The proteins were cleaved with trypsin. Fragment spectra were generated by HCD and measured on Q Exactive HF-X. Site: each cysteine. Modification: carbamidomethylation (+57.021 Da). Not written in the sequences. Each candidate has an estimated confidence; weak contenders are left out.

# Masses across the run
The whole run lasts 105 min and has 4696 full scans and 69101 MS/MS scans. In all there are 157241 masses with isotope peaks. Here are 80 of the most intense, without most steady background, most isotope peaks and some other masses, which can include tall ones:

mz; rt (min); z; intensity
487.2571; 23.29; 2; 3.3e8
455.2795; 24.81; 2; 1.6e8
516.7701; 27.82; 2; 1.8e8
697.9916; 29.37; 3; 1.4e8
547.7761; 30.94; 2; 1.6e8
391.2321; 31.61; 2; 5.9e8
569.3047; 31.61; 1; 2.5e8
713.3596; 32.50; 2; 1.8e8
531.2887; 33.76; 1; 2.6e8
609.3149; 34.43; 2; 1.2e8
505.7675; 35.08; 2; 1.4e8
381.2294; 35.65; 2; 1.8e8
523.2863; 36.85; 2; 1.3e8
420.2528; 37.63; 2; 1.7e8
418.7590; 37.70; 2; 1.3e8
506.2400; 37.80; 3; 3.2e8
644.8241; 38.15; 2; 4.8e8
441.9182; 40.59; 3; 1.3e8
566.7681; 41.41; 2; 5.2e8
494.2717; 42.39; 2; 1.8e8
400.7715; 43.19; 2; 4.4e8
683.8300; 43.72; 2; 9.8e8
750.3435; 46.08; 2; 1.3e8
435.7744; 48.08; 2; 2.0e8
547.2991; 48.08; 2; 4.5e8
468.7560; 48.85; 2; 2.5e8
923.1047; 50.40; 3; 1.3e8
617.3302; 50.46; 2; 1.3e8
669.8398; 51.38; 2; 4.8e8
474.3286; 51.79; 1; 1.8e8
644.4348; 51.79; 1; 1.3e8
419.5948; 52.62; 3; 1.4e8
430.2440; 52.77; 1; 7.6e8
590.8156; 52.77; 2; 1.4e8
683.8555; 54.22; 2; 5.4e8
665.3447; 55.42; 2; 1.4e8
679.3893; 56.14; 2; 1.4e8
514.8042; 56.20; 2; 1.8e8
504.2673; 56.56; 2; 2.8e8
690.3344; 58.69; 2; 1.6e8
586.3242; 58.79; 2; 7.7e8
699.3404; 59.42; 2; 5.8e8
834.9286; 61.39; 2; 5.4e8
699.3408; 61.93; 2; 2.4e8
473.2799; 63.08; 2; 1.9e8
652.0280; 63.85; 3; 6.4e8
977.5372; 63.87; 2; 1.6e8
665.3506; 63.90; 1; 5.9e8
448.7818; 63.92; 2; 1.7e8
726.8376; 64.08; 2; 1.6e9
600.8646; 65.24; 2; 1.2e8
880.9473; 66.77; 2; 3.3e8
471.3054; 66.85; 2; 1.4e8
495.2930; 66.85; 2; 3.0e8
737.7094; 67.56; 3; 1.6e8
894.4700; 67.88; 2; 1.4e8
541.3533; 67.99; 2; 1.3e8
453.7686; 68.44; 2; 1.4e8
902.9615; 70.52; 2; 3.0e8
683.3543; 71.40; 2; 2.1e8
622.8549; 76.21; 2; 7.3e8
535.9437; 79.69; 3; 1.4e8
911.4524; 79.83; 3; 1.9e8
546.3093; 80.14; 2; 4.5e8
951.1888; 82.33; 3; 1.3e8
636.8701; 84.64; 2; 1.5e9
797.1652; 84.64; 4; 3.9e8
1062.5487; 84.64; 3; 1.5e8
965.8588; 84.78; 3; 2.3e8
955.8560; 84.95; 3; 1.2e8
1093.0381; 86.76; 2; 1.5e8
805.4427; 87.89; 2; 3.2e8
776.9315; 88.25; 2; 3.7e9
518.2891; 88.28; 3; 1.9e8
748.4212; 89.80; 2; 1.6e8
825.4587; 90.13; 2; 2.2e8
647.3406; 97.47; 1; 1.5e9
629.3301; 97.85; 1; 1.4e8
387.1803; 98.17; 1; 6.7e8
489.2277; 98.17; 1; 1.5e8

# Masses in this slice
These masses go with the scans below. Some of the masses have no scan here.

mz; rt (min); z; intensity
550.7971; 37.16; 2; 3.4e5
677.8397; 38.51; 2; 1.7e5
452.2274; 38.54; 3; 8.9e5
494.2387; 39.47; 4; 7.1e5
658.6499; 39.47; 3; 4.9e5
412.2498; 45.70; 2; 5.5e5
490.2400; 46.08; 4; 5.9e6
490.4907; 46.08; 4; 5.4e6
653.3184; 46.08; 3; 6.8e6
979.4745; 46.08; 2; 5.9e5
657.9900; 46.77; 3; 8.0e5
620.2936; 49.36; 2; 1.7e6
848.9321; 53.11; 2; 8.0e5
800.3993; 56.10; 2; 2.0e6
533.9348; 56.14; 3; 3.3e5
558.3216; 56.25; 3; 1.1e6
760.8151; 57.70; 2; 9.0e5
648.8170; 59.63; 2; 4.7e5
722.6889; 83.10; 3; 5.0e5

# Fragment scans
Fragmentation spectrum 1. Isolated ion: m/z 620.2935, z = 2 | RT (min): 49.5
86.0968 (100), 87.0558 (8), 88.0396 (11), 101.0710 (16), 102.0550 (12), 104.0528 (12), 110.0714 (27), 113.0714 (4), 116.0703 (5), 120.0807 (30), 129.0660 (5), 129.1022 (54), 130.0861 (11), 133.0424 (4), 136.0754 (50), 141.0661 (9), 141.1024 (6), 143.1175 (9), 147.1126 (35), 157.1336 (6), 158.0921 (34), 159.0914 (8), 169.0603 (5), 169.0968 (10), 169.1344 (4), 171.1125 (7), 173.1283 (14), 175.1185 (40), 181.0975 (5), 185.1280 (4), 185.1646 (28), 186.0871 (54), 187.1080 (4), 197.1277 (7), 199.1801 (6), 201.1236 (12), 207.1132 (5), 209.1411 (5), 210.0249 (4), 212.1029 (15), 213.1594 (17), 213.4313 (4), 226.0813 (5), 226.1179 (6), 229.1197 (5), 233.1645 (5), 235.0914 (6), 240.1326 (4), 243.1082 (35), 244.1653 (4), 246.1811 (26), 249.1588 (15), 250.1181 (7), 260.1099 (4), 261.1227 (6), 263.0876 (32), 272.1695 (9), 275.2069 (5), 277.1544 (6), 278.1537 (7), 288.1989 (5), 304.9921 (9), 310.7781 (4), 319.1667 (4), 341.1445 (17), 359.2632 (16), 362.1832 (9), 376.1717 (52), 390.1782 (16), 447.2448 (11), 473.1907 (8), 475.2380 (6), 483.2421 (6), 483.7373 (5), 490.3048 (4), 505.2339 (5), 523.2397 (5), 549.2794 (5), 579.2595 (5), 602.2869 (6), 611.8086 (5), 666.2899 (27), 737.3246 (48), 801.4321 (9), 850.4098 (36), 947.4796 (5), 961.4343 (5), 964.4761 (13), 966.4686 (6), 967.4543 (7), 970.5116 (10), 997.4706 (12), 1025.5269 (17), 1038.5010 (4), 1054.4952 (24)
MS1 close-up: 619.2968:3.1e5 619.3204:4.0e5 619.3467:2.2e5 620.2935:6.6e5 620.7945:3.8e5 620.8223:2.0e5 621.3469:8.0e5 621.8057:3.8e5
Fragment annotation:
mz,ion
175.1185,y1
579.2595,y5
666.2899,y6
737.3246,y7
850.4098,y8
997.4706,y9
1054.4952,y10
186.0871,b2
243.1082,b3
390.1782,b4
169.0603,b2-NH3
226.0813,b3-NH3
87.0558,a1
158.0921,a2
362.1832,a4
86.0968,imm. L/I
88.0396,imm. D
104.0528,imm. M
120.0807,imm. F
Leading candidate: NAGFIASTGMDR
Confidence: 0.99

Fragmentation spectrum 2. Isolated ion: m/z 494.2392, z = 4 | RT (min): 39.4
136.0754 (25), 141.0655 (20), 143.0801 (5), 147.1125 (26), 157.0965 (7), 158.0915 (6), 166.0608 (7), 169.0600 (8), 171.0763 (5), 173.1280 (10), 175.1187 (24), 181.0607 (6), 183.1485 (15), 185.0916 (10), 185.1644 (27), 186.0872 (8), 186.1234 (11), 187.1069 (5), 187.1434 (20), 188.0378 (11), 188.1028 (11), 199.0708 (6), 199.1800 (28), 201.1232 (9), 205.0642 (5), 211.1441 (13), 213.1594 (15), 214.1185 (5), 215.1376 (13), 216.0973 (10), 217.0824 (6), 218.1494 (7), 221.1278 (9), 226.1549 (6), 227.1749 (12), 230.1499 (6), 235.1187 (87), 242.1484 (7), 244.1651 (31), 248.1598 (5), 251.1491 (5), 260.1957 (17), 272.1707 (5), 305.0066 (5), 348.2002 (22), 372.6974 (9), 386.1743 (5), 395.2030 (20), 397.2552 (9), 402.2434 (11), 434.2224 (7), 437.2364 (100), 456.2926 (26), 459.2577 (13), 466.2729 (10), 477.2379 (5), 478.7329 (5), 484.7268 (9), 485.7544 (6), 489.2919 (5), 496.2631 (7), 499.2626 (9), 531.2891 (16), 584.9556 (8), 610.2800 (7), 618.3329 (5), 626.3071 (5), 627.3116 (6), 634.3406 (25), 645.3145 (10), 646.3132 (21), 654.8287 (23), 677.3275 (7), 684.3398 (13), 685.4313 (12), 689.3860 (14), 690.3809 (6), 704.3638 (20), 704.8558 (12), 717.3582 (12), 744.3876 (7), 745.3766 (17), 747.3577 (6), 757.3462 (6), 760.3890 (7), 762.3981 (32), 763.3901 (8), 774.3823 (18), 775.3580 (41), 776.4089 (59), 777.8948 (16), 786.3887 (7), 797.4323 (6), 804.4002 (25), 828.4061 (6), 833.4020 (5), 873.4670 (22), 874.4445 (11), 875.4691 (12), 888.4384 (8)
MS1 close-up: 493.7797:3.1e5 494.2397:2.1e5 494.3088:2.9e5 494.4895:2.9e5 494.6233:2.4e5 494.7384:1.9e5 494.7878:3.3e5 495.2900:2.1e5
Fragment annotation:
mz,ion
147.1125,y1
244.1651,y2
459.2577,y5
645.3145,y7
654.8287,y12 2+
704.3638,y13 2+
777.8948,y14 2+
828.4061,y15 2+
205.0642,b2
226.1549,y2-H2O
157.0965,y3-H2O 2+
221.1278,y5-H2O 2+
627.3116,y7-H2O
646.3132,y12-NH3 2+
141.0655,b2-CH4SO
Leading candidate: GM[Oxidation]NTFVLRPHCGEAGSPK
Confidence: 0.90

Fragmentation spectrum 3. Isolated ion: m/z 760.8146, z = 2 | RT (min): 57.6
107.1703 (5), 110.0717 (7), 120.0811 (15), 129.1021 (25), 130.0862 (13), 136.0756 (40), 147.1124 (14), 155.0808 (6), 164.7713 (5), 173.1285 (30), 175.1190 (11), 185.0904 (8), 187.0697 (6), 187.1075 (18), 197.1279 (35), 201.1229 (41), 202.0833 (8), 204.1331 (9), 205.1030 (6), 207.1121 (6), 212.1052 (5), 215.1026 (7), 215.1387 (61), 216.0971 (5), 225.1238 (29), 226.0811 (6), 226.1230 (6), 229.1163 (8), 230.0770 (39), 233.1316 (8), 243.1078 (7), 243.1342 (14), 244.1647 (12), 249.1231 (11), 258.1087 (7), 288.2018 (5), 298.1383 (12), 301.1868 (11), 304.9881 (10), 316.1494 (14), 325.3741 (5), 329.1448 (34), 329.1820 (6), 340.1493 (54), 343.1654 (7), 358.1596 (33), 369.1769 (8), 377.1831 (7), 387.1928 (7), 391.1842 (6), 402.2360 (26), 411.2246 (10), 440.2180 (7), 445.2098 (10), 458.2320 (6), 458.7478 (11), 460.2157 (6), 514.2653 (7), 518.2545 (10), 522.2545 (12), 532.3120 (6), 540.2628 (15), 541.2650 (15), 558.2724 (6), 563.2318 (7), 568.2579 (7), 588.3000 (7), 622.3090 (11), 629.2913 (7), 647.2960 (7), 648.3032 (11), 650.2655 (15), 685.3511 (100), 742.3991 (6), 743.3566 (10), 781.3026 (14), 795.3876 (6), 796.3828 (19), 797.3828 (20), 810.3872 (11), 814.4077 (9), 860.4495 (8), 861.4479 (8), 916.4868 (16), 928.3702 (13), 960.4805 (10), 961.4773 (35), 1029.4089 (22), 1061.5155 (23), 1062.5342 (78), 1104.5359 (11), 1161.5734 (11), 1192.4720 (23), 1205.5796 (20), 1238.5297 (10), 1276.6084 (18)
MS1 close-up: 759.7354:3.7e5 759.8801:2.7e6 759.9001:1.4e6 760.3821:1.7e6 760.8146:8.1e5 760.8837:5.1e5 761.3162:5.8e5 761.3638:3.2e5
Fragment annotation:
mz,ion
147.1124,y1
391.1842,y3
563.2318,y5
650.2655,y6
781.3026,y7
928.3702,y8
1029.4089,y9
1192.4720,y10
230.0770,b2
329.1448,b3
129.1021,y1-H2O
130.0862,y1-NH3
202.0833,a2
120.0811,imm. F
136.0756,imm. Y
Leading candidate: NDVYTFMSGDDEK
Confidence: 0.99

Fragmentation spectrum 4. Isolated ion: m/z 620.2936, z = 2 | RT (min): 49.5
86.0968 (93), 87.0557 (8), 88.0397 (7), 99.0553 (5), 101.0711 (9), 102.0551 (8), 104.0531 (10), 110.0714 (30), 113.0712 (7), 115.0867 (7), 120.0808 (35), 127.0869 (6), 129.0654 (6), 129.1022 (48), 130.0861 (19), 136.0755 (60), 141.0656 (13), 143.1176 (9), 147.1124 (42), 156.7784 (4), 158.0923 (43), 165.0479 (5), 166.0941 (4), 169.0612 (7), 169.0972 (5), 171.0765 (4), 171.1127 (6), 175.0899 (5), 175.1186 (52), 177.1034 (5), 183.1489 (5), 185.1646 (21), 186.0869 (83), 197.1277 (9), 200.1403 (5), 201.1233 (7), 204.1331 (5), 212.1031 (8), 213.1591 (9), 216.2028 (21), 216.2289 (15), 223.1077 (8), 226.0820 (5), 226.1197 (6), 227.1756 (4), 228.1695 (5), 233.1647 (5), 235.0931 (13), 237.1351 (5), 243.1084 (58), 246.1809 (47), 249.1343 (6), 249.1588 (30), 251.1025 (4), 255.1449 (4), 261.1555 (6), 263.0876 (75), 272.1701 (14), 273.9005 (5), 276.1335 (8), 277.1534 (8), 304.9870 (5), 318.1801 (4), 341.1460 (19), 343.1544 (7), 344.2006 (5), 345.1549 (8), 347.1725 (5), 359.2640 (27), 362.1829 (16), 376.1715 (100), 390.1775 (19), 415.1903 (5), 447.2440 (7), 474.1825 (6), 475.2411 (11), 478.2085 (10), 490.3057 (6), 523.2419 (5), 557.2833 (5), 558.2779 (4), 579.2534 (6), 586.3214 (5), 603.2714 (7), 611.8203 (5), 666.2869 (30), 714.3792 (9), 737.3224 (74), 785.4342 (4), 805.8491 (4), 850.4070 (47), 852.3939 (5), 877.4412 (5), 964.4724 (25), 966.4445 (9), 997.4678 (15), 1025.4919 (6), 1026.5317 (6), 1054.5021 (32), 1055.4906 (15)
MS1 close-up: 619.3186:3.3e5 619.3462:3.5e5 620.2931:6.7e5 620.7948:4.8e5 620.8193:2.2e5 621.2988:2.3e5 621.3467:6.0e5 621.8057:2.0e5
The same precursor as scan 1 and at about the same time. Recurring here: scan 1's b4, y1, y5, y6, y7, y8, y9 and y10.
Fragment annotation:
mz,ion
175.1186,y1
478.2085,y4
579.2534,y5
666.2869,y6
737.3224,y7
850.4070,y8
997.4678,y9
1054.5021,y10
186.0869,b2
243.1084,b3
390.1775,b4
169.0612,b2-NH3
226.0820,b3-NH3
87.0557,a1
158.0923,a2
362.1829,a4
276.1335,internal AGF
318.1801,internal GFI
86.0968,imm. L/I
88.0397,imm. D
104.0531,imm. M
120.0808,imm. F
Leading candidate: NAGFIASTGMDR
Confidence: 0.99

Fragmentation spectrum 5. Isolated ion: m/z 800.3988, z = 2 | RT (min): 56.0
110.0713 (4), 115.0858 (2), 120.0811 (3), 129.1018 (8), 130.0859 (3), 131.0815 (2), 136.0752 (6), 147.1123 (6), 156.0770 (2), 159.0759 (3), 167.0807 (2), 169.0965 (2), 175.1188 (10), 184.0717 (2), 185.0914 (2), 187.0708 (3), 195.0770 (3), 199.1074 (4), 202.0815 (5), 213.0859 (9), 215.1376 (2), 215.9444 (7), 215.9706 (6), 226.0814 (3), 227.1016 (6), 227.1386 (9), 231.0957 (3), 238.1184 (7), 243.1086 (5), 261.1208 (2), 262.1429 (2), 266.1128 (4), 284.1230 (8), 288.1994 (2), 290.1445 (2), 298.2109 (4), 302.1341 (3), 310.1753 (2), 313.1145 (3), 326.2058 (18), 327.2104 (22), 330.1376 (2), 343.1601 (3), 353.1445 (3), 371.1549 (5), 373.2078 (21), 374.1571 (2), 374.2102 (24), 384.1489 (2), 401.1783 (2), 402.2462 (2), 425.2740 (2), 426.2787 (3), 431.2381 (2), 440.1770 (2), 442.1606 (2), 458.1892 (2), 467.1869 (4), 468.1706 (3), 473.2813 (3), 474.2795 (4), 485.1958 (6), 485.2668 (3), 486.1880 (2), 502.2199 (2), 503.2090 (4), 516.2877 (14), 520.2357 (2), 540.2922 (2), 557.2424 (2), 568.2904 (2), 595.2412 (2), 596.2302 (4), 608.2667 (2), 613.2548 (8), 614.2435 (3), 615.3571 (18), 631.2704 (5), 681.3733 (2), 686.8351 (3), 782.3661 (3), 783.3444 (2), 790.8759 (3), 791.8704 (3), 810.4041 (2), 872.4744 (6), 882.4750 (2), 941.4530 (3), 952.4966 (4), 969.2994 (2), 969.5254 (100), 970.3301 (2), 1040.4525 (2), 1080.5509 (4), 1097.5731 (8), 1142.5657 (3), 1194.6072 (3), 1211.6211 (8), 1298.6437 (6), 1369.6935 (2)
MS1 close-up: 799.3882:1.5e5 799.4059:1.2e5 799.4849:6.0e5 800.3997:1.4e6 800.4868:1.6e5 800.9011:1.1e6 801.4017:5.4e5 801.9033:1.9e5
Fragment annotation:
mz,ion
175.1188,y1
288.1994,y2
402.2462,y3
516.2877,y4
615.3571,y5
872.4744,y7
969.5254,y8
485.2668,y8 2+
1097.5731,y9
1211.6211,y10
1298.6437,y11
1369.6935,y12
231.0957,b2
302.1341,b3
503.2090,b5
631.2704,b6
952.4966,y8-NH3
1080.5509,y9-NH3
1194.6072,y10-NH3
213.0859,b2-H2O
284.1230,b3-H2O
371.1549,b4-H2O
485.1958,b5-H2O
486.1880,b5-NH3
613.2548,b6-H2O
614.2435,b6-NH3
131.0815,internal SA-CO
159.0759,internal SA
169.0965,internal PA
184.0717,internal SN-H2O
202.0815,internal SN
243.1086,internal NQ
330.1376,internal SNQ
401.1783,internal ASNQ
568.2904,internal PAWVN
Leading candidate: E[Methyl]SASNQPAWVNNLR
Confidence: 0.90

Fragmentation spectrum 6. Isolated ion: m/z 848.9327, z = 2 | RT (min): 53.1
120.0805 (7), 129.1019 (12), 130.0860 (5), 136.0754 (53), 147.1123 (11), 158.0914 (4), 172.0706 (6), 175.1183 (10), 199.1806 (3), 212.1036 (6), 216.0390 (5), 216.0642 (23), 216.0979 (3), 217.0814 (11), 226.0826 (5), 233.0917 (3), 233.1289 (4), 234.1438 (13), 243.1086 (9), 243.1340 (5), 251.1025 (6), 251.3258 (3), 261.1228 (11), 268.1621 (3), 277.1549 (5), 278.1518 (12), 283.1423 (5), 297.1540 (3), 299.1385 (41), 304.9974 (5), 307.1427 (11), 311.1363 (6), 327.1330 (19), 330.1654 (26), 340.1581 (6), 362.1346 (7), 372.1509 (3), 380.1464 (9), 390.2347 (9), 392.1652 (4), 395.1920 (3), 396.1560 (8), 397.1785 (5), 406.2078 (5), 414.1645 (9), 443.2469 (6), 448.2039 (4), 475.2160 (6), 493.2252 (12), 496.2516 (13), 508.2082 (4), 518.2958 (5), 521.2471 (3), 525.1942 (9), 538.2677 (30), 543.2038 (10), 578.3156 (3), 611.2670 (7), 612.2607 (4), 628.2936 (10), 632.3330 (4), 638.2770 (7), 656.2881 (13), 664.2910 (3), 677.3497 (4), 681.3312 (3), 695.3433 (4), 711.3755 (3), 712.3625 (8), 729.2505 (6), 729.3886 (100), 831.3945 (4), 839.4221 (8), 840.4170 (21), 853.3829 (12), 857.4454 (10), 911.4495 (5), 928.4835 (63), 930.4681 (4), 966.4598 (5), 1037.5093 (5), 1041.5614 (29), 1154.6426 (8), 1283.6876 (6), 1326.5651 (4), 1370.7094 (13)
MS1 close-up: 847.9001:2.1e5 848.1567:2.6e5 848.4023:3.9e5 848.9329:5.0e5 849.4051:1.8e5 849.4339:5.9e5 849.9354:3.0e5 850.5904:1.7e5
Fragment annotation:
mz,ion
147.1123,y1
234.1438,y2
390.2347,y4
518.2958,y5
632.3330,y6
729.3886,y7
857.4454,y8
928.4835,y9
1041.5614,y10
1154.6426,y11
1283.6876,y12
1370.7094,y13
327.1330,b2
414.1645,b3
543.2038,b4
656.2881,b5
840.4170,b7
129.1019,y1-H2O
130.0860,y1-NH3
711.3755,y7-H2O
712.3625,y7-NH3
839.4221,y8-H2O
911.4495,y9-NH3
677.3497,y13-NH3 2+
396.1560,b3-H2O
525.1942,b4-H2O
638.2770,b5-H2O
299.1385,a2
628.2936,a5
212.1036,internal PN
217.0814,internal SE
233.0917,internal YS-H2O
243.1086,internal NQ
243.1340,internal EL
251.1025,internal YS
297.1540,internal AQP
330.1654,internal SEL
340.1581,internal QPN
362.1346,internal YSE-H2O
380.1464,internal YSE
397.1785,internal PNQG
443.2469,internal SELI
493.2252,internal YSEL
496.2516,internal PNQGV
136.0754,imm. Y
Leading candidate: YYSELIAQPNQGVSK
Confidence: 0.99

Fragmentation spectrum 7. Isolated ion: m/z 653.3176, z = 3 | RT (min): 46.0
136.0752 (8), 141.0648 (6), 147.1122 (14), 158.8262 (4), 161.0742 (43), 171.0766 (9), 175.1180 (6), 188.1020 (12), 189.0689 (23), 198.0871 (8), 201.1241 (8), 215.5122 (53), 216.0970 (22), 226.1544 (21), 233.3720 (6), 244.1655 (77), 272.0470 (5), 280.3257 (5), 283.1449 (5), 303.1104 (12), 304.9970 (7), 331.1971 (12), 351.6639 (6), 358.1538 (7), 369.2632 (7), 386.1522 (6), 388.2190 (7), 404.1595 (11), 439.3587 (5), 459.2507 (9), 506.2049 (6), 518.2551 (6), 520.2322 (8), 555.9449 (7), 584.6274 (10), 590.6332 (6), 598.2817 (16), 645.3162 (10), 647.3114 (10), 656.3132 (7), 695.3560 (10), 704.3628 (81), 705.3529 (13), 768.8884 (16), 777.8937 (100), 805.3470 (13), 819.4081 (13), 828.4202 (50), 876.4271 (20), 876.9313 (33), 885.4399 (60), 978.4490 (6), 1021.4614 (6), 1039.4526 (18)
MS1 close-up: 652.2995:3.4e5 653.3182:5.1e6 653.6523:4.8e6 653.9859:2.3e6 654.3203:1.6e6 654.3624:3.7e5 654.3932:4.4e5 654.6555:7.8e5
Against scan 2, this peptide measures about 16.00 Da lighter. The peaks in common include that scan's y1, y2, y5, y7, y13 2+, y14 2+ and y15 2+. Shifted by that mass: that scan's b2 to 189.0689.
Fragment annotation:
mz,ion
147.1122,y1
244.1655,y2
331.1971,y3
388.2190,y4
459.2507,y5
645.3162,y7
805.3470,y8
1039.4526,y10
520.2322,y10 2+
598.2817,y11 2+
704.3628,y13 2+
777.8937,y14 2+
828.4202,y15 2+
885.4399,y16 2+
189.0689,b2
303.1104,b3
404.1595,b4
226.1544,y2-H2O
1021.4614,y10-H2O
695.3560,y13-H2O 2+
768.8884,y14-H2O 2+
819.4081,y15-H2O 2+
876.4271,y16-H2O 2+
876.9313,y16-NH3 2+
386.1522,b4-H2O
161.0742,a2
647.3114,precursor-H2O 3+
188.1020,internal NT-CO
198.0871,internal NT-H2O
216.0970,internal NT
Leading candidate: GMNTFVLRPHCGEAGSPK
Confidence: 0.99

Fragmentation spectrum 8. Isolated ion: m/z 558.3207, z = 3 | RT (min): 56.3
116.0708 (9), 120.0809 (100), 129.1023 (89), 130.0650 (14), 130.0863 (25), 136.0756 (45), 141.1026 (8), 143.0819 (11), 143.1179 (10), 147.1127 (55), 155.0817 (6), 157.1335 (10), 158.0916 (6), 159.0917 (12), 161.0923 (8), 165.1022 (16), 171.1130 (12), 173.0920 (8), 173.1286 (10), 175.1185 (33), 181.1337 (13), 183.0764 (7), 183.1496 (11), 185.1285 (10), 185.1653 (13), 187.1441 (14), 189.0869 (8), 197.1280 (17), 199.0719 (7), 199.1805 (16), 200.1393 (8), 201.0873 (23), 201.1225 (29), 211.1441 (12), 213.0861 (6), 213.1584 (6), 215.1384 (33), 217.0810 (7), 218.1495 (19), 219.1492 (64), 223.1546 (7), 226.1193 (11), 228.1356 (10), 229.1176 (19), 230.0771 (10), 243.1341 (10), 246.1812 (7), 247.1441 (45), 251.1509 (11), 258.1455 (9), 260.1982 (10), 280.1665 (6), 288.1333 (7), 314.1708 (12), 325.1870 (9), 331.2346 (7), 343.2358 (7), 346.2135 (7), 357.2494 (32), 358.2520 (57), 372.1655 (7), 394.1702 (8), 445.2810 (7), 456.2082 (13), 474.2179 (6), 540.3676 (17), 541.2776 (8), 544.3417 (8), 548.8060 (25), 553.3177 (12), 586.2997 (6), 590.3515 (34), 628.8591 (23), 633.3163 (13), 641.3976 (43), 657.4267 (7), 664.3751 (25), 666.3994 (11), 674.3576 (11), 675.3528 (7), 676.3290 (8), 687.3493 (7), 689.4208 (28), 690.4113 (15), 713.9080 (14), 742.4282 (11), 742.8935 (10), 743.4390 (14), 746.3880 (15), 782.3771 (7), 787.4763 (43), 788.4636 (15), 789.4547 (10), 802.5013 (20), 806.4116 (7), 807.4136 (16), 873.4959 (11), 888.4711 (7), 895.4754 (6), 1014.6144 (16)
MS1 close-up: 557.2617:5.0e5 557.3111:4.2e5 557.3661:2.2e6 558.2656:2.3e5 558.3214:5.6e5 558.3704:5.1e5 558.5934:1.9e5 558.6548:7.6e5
Fragment annotation:
mz,ion
175.1185,y1
787.4763,y8
1014.6144,y11
628.8591,y15 2+
664.3751,y16 2+
713.9080,y17 2+
247.1441,b2
346.2135,b3
158.0916,y1-NH3
200.1393,y3-NH3 2+
219.1492,a2
228.1356,internal VAG
120.0809,imm. F
Leading candidate: FVVAGGGAGGIGTAAALKR
Confidence: 0.90

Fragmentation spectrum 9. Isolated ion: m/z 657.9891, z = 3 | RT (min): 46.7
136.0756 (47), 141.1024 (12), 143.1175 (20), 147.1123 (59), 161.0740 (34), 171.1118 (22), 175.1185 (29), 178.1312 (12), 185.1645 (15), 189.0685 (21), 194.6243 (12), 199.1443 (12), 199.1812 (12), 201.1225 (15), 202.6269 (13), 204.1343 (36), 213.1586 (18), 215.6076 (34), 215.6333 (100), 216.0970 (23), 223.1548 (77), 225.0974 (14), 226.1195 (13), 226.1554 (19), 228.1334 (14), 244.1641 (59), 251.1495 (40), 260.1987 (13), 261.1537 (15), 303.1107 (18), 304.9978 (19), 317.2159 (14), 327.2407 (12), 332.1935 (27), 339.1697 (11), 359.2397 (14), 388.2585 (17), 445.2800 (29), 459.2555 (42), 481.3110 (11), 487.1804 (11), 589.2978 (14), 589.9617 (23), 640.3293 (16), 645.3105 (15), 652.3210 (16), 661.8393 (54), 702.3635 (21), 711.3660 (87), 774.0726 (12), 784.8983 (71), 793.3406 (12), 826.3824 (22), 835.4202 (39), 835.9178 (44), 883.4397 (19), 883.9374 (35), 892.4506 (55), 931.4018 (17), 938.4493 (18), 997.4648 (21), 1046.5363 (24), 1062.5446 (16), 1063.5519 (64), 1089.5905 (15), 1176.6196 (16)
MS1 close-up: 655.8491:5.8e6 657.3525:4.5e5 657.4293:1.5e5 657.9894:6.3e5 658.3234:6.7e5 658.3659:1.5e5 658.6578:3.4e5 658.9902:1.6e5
Compared with scan 7, this peptide measures about 14.01 Da heavier. Recurring here: scan 7's b2, b3, y1, y2, y5 and y7. Shifted by that mass, divided by the ion's charge: scan 7's y13 2+ to 711.3660, y14 2+ to 784.8983, y15 2+ to 835.4202, y16 2+ to 892.4506.
Fragment annotation:
mz,ion
147.1123,y1
244.1641,y2
459.2555,y5
645.3105,y7
661.8393,y12 2+
711.3660,y13 2+
784.8983,y14 2+
835.4202,y15 2+
892.4506,y16 2+
189.0685,b2
303.1107,b3
226.1554,y2-H2O
702.3635,y13-H2O 2+
883.4397,y16-H2O 2+
883.9374,y16-NH3 2+
161.0740,a2
216.0970,internal AGS
835.9178,y15 2+ iso1
Leading candidate: GMNTFVLR[Methyl]PHCGEAGSPK
Confidence: 0.75
Also possible: GMNTFVLRPHCGE[Methyl]AGSPK (0.10); none of these (0.15)

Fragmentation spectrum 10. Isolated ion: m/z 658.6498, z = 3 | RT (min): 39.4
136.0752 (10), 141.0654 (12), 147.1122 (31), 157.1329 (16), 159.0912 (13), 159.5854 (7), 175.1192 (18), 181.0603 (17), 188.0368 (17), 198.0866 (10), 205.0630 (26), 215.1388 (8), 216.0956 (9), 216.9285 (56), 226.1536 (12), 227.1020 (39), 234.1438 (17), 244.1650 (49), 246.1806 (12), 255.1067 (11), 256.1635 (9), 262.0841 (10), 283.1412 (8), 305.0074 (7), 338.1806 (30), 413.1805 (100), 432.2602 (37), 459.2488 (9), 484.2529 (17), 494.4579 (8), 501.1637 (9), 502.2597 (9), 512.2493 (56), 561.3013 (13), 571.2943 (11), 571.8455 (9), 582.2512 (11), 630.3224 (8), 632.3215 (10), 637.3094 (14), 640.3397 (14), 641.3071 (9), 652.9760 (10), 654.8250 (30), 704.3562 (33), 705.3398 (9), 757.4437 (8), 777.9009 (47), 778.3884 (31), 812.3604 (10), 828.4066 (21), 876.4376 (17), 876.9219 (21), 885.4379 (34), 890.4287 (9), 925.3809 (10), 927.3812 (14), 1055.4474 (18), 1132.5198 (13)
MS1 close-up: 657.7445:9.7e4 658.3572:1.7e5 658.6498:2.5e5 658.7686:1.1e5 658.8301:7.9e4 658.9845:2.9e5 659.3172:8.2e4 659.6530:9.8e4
Same neutral mass as scan 2, in a different charge state and at about the same time. Shared peaks include that scan's b2, y1, y2, y5, y12 2+, y13 2+, y14 2+ and y15 2+.
Fragment annotation:
mz,ion
147.1122,y1
244.1650,y2
459.2488,y5
654.8250,y12 2+
704.3562,y13 2+
777.9009,y14 2+
828.4066,y15 2+
885.4379,y16 2+
205.0630,b2
226.1536,y2-H2O
925.3809,y9-NH3
876.4376,y16-H2O 2+
876.9219,y16-NH3 2+
141.0654,b2-CH4SO
255.1067,b3-CH4SO
637.3094,precursor-CH4SO 3+
652.9760,precursor-NH3 3+
198.0866,internal AGS-H2O
216.0956,internal AGS
Leading candidate: GM[Oxidation]NTFVLRPHCGEAGSPK
Confidence: 0.90

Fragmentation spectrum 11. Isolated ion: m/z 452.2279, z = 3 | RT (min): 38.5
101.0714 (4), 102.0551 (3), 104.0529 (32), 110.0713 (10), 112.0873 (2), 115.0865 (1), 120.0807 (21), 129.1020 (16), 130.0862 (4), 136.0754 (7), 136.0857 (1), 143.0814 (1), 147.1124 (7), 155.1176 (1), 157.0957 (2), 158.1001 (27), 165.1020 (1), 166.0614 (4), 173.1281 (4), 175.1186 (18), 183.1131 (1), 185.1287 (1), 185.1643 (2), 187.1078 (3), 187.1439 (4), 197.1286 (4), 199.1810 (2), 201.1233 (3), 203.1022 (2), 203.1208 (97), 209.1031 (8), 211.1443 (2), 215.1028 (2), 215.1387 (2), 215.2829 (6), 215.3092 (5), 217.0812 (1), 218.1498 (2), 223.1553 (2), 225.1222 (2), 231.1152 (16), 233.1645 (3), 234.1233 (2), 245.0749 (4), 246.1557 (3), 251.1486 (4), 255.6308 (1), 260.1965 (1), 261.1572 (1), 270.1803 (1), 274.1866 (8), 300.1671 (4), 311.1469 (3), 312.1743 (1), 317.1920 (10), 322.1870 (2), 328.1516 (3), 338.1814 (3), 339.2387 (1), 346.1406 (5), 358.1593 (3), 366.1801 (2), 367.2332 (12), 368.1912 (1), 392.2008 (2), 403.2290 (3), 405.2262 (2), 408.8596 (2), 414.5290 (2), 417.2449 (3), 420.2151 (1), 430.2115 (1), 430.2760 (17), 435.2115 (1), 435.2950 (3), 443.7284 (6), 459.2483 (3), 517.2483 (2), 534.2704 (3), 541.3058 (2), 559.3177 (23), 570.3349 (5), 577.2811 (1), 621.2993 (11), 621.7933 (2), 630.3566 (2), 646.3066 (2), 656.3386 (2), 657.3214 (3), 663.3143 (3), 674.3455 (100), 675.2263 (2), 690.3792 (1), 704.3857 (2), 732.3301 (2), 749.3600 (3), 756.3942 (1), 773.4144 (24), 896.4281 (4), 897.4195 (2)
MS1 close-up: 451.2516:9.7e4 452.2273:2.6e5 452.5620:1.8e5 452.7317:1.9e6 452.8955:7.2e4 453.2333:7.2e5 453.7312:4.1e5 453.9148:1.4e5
Fragment annotation:
mz,ion
175.1186,y1
274.1866,y2
403.2290,y3
534.2704,y4
621.2993,y5
749.3600,y6
896.4281,y7
517.2483,y8 2+
414.5290,y10 3+
251.1486,b2
322.1870,b3
459.2483,b4
732.3301,y6-NH3
366.1801,y6-H2O 2+
223.1553,a2
101.0714,imm. Q
102.0551,imm. E
104.0529,imm. M
110.0713,imm. H
112.0873,imm. R-NH3
120.0807,imm. F
Leading candidate: LHAHFQSMEVR
Confidence: 0.99

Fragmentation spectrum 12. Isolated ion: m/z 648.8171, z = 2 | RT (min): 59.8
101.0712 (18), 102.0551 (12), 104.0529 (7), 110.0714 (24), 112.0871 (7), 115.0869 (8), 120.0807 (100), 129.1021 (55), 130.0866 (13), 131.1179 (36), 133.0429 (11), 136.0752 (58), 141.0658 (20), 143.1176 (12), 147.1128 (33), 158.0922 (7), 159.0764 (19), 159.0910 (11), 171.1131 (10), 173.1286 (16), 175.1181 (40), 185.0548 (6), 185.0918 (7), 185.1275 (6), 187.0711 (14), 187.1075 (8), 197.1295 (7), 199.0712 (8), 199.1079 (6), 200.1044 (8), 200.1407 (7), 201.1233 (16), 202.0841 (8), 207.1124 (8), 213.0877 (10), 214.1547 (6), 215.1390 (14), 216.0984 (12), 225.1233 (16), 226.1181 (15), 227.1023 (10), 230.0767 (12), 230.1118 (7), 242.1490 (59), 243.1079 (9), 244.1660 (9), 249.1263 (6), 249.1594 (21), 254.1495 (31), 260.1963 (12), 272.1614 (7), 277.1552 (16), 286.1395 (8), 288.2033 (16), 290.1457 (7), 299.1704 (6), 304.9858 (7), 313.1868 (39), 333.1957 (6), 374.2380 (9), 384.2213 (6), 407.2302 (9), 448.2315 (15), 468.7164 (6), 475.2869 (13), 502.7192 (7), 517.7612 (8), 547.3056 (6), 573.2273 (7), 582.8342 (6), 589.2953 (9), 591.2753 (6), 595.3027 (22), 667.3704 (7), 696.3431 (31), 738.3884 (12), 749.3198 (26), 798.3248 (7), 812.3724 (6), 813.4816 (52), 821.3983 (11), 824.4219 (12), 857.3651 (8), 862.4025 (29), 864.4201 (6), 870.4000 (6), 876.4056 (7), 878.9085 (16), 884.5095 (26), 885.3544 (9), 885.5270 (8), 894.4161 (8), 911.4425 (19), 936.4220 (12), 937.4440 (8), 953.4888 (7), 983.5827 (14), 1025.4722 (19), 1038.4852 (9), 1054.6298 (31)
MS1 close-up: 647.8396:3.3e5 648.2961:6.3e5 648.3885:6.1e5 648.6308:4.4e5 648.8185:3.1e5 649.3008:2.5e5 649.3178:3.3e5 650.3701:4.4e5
Fragment annotation:
mz,ion
175.1181,y1
290.1457,y2
589.2953,y5
749.3198,y6
862.4025,y7
1025.4722,y8
159.0764,b2
272.1614,b3
158.0922,y1-NH3
141.0658,b2-H2O
254.1495,b3-H2O
244.1660,a3
102.0551,imm. E
112.0871,imm. R-NH3
133.0429,imm. C(cam)
136.0752,imm. Y
Leading candidate: ASLYICGIEDR
Confidence: 0.99

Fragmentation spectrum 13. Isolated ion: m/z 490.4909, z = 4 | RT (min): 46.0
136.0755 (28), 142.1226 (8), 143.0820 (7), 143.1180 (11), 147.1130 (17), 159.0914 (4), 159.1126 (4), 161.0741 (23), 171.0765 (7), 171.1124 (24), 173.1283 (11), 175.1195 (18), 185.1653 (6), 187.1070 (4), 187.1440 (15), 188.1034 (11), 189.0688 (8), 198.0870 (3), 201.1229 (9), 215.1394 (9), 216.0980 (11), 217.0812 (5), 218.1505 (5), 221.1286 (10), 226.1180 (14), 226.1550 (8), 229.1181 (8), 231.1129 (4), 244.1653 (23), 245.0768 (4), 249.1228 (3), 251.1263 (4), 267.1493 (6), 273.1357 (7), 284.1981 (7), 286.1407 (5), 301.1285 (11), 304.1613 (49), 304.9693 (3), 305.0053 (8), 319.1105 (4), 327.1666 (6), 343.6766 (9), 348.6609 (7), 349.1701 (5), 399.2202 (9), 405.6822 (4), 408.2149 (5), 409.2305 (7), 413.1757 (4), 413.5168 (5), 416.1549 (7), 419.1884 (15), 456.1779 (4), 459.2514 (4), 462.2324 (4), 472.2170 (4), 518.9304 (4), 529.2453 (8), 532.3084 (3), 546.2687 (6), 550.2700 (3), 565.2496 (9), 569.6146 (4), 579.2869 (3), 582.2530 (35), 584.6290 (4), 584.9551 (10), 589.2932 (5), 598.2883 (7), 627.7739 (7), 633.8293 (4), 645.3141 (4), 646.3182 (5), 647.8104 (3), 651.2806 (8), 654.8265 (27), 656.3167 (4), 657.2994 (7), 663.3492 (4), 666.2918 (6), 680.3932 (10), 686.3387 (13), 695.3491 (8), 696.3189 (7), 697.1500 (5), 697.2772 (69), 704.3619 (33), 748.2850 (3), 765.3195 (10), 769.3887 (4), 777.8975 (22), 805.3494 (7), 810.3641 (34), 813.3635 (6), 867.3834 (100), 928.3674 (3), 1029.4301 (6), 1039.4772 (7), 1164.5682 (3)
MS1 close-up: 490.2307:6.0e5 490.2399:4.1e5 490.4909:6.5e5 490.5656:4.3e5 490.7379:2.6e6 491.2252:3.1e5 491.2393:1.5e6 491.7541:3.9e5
Fragment annotation:
mz,ion
147.1130,y1
244.1653,y2
459.2514,y5
645.3141,y7
805.3494,y8
1039.4772,y10
598.2883,y11 2+
654.8265,y12 2+
704.3619,y13 2+
777.8975,y14 2+
518.9304,y14 3+
189.0688,b2
226.1550,y2-H2O
221.1286,y5-H2O 2+
286.1407,y6-NH3 2+
646.3182,y12-NH3 2+
695.3491,y13-H2O 2+
769.3887,y14-NH3 2+
161.0741,a2
198.0870,internal AGS-H2O
216.0980,internal AGS
462.2324,internal NTFV
Leading candidate: GMNTFVLRPHCGEAGSPK selected as M+1
Confidence: 0.95

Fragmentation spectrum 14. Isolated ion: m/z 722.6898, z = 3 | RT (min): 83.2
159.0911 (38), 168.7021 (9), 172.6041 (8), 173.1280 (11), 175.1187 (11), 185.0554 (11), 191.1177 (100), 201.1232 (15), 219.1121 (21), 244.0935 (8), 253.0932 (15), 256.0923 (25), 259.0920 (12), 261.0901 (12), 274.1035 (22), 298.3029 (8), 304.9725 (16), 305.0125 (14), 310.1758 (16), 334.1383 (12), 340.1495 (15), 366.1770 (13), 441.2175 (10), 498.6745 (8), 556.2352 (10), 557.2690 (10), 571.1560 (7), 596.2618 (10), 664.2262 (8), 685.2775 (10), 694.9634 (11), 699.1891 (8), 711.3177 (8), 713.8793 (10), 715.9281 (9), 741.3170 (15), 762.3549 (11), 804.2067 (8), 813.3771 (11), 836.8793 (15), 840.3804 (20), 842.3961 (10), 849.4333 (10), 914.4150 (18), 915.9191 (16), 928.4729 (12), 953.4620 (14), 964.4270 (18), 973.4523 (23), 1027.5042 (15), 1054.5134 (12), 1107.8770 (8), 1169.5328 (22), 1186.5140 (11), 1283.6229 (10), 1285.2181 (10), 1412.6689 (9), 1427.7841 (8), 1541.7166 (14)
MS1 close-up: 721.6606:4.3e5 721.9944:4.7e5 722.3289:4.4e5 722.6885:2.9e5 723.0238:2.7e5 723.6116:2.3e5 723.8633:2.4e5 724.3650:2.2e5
Fragment annotation:
mz,ion
557.2690,y5
914.4150,y8
1027.5042,y9
253.0932,b2
366.1770,b3
741.3170,b6
840.3804,b7
953.4620,b8
973.4523,b16-NH3 2+
256.0923,internal TN[Deamidated]G-H2O
274.1035,internal TN[Deamidated]G
159.0911,imm. W
Leading candidate: HDIPYDVLWLDIEHTN[Deamidated]GK
Confidence: 0.40
Also possible: none of these (0.60)

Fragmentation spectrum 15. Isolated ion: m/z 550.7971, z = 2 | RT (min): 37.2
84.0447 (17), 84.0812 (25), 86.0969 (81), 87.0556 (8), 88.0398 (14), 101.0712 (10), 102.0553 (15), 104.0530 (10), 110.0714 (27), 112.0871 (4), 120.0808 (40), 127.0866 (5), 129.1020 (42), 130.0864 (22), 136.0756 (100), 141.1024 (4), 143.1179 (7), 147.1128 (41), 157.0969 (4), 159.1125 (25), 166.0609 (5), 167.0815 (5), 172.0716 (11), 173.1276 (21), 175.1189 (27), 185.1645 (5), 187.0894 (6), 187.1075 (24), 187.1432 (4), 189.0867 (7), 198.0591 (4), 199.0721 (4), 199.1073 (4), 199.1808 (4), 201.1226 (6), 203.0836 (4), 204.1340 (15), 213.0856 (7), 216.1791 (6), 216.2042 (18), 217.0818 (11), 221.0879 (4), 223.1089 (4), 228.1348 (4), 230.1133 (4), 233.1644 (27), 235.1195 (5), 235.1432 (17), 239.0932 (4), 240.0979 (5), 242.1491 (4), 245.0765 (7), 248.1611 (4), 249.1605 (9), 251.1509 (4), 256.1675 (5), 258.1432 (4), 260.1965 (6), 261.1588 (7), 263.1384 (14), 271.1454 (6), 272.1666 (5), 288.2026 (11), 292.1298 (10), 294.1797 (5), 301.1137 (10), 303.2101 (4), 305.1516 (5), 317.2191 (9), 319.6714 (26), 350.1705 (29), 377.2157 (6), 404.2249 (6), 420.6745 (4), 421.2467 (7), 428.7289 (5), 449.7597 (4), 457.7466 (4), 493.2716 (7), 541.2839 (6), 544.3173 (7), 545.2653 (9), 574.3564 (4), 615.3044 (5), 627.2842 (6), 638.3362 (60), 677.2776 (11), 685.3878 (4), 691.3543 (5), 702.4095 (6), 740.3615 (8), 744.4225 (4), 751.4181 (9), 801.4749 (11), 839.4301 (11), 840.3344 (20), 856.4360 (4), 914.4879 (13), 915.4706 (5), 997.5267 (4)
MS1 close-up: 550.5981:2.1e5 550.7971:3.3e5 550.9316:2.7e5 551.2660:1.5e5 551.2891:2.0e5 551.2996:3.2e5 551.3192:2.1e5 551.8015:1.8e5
Fragment annotation:
mz,ion
175.1189,y1
404.2249,y4
541.2839,y5
271.1454,y5 2+
638.3362,y6
319.6714,y6 2+
751.4181,y7
914.4879,y8
457.7466,y8 2+
187.1075,b2
350.1705,b3
159.1125,a2
230.1133,internal TAG
86.0969,imm. L/I
110.0714,imm. H
112.0871,imm. R-NH3
136.0756,imm. Y
Leading candidate: SVYLPHTAGR
Confidence: 0.99

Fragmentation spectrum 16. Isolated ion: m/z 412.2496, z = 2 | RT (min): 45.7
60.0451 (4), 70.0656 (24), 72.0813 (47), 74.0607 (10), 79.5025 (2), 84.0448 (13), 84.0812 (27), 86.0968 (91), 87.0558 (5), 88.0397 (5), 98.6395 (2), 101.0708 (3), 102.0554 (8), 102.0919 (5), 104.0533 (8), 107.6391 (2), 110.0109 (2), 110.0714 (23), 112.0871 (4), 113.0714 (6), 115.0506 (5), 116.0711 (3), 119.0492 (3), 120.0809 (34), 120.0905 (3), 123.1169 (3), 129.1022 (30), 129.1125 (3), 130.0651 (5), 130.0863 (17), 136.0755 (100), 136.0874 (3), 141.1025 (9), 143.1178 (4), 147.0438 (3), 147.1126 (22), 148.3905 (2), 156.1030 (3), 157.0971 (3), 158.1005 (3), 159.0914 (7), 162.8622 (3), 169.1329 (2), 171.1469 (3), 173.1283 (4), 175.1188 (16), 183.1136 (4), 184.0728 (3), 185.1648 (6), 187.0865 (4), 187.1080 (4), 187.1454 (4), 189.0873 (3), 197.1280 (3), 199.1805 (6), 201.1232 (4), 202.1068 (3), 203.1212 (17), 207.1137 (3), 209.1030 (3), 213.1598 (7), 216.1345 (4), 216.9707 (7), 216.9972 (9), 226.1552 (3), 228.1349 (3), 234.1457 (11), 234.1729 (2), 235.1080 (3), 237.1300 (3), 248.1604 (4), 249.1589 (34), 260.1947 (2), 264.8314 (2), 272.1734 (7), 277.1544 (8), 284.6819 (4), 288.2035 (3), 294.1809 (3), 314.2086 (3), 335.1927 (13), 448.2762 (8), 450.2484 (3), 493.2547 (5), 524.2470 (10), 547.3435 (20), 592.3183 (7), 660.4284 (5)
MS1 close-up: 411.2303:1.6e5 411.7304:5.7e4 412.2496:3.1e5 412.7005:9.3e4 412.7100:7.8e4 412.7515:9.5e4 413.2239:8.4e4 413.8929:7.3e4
Fragment annotation:
mz,ion
147.1126,y1
234.1457,y2
335.1927,y3
448.2762,y4
547.3435,y5
660.4284,y6
277.1544,b2
129.1022,y1-H2O
130.0863,y1-NH3
216.1345,y2-H2O
249.1589,a2
185.1648,internal LV-CO
189.0873,internal TS
213.1598,internal LV
314.2086,internal VLT
60.0451,imm. S
72.0813,imm. V
74.0607,imm. T
84.0812,imm. K-NH3
86.0968,imm. L/I
136.0755,imm. Y
Leading candidate: YLVLTSK
Confidence: 0.99

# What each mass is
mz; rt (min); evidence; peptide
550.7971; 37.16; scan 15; SVYLPHTAGR
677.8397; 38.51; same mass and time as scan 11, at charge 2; LHAHFQSMEVR
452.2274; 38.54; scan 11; LHAHFQSMEVR
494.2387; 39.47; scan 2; GM[Oxidation]NTFVLRPHCGEAGSPK
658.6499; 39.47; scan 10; GM[Oxidation]NTFVLRPHCGEAGSPK
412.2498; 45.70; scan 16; YLVLTSK
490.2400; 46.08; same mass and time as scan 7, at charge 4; GMNTFVLRPHCGEAGSPK
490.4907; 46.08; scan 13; GMNTFVLRPHCGEAGSPK selected as M+1
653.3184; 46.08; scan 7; GMNTFVLRPHCGEAGSPK
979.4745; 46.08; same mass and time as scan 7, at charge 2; GMNTFVLRPHCGEAGSPK
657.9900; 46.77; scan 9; GMNTFVLR[Methyl]PHCGEAGSPK (site uncertain)
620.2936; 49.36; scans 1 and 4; NAGFIASTGMDR
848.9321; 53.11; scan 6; YYSELIAQPNQGVSK
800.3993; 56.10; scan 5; E[Methyl]SASNQPAWVNNLR
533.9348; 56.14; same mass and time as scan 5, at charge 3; E[Methyl]SASNQPAWVNNLR
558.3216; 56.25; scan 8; FVVAGGGAGGIGTAAALKR
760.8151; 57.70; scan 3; NDVYTFMSGDDEK
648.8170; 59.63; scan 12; ASLYICGIEDR
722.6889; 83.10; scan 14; HDIPYDVLWLDIEHTN[Deamidated]GK (only a guess)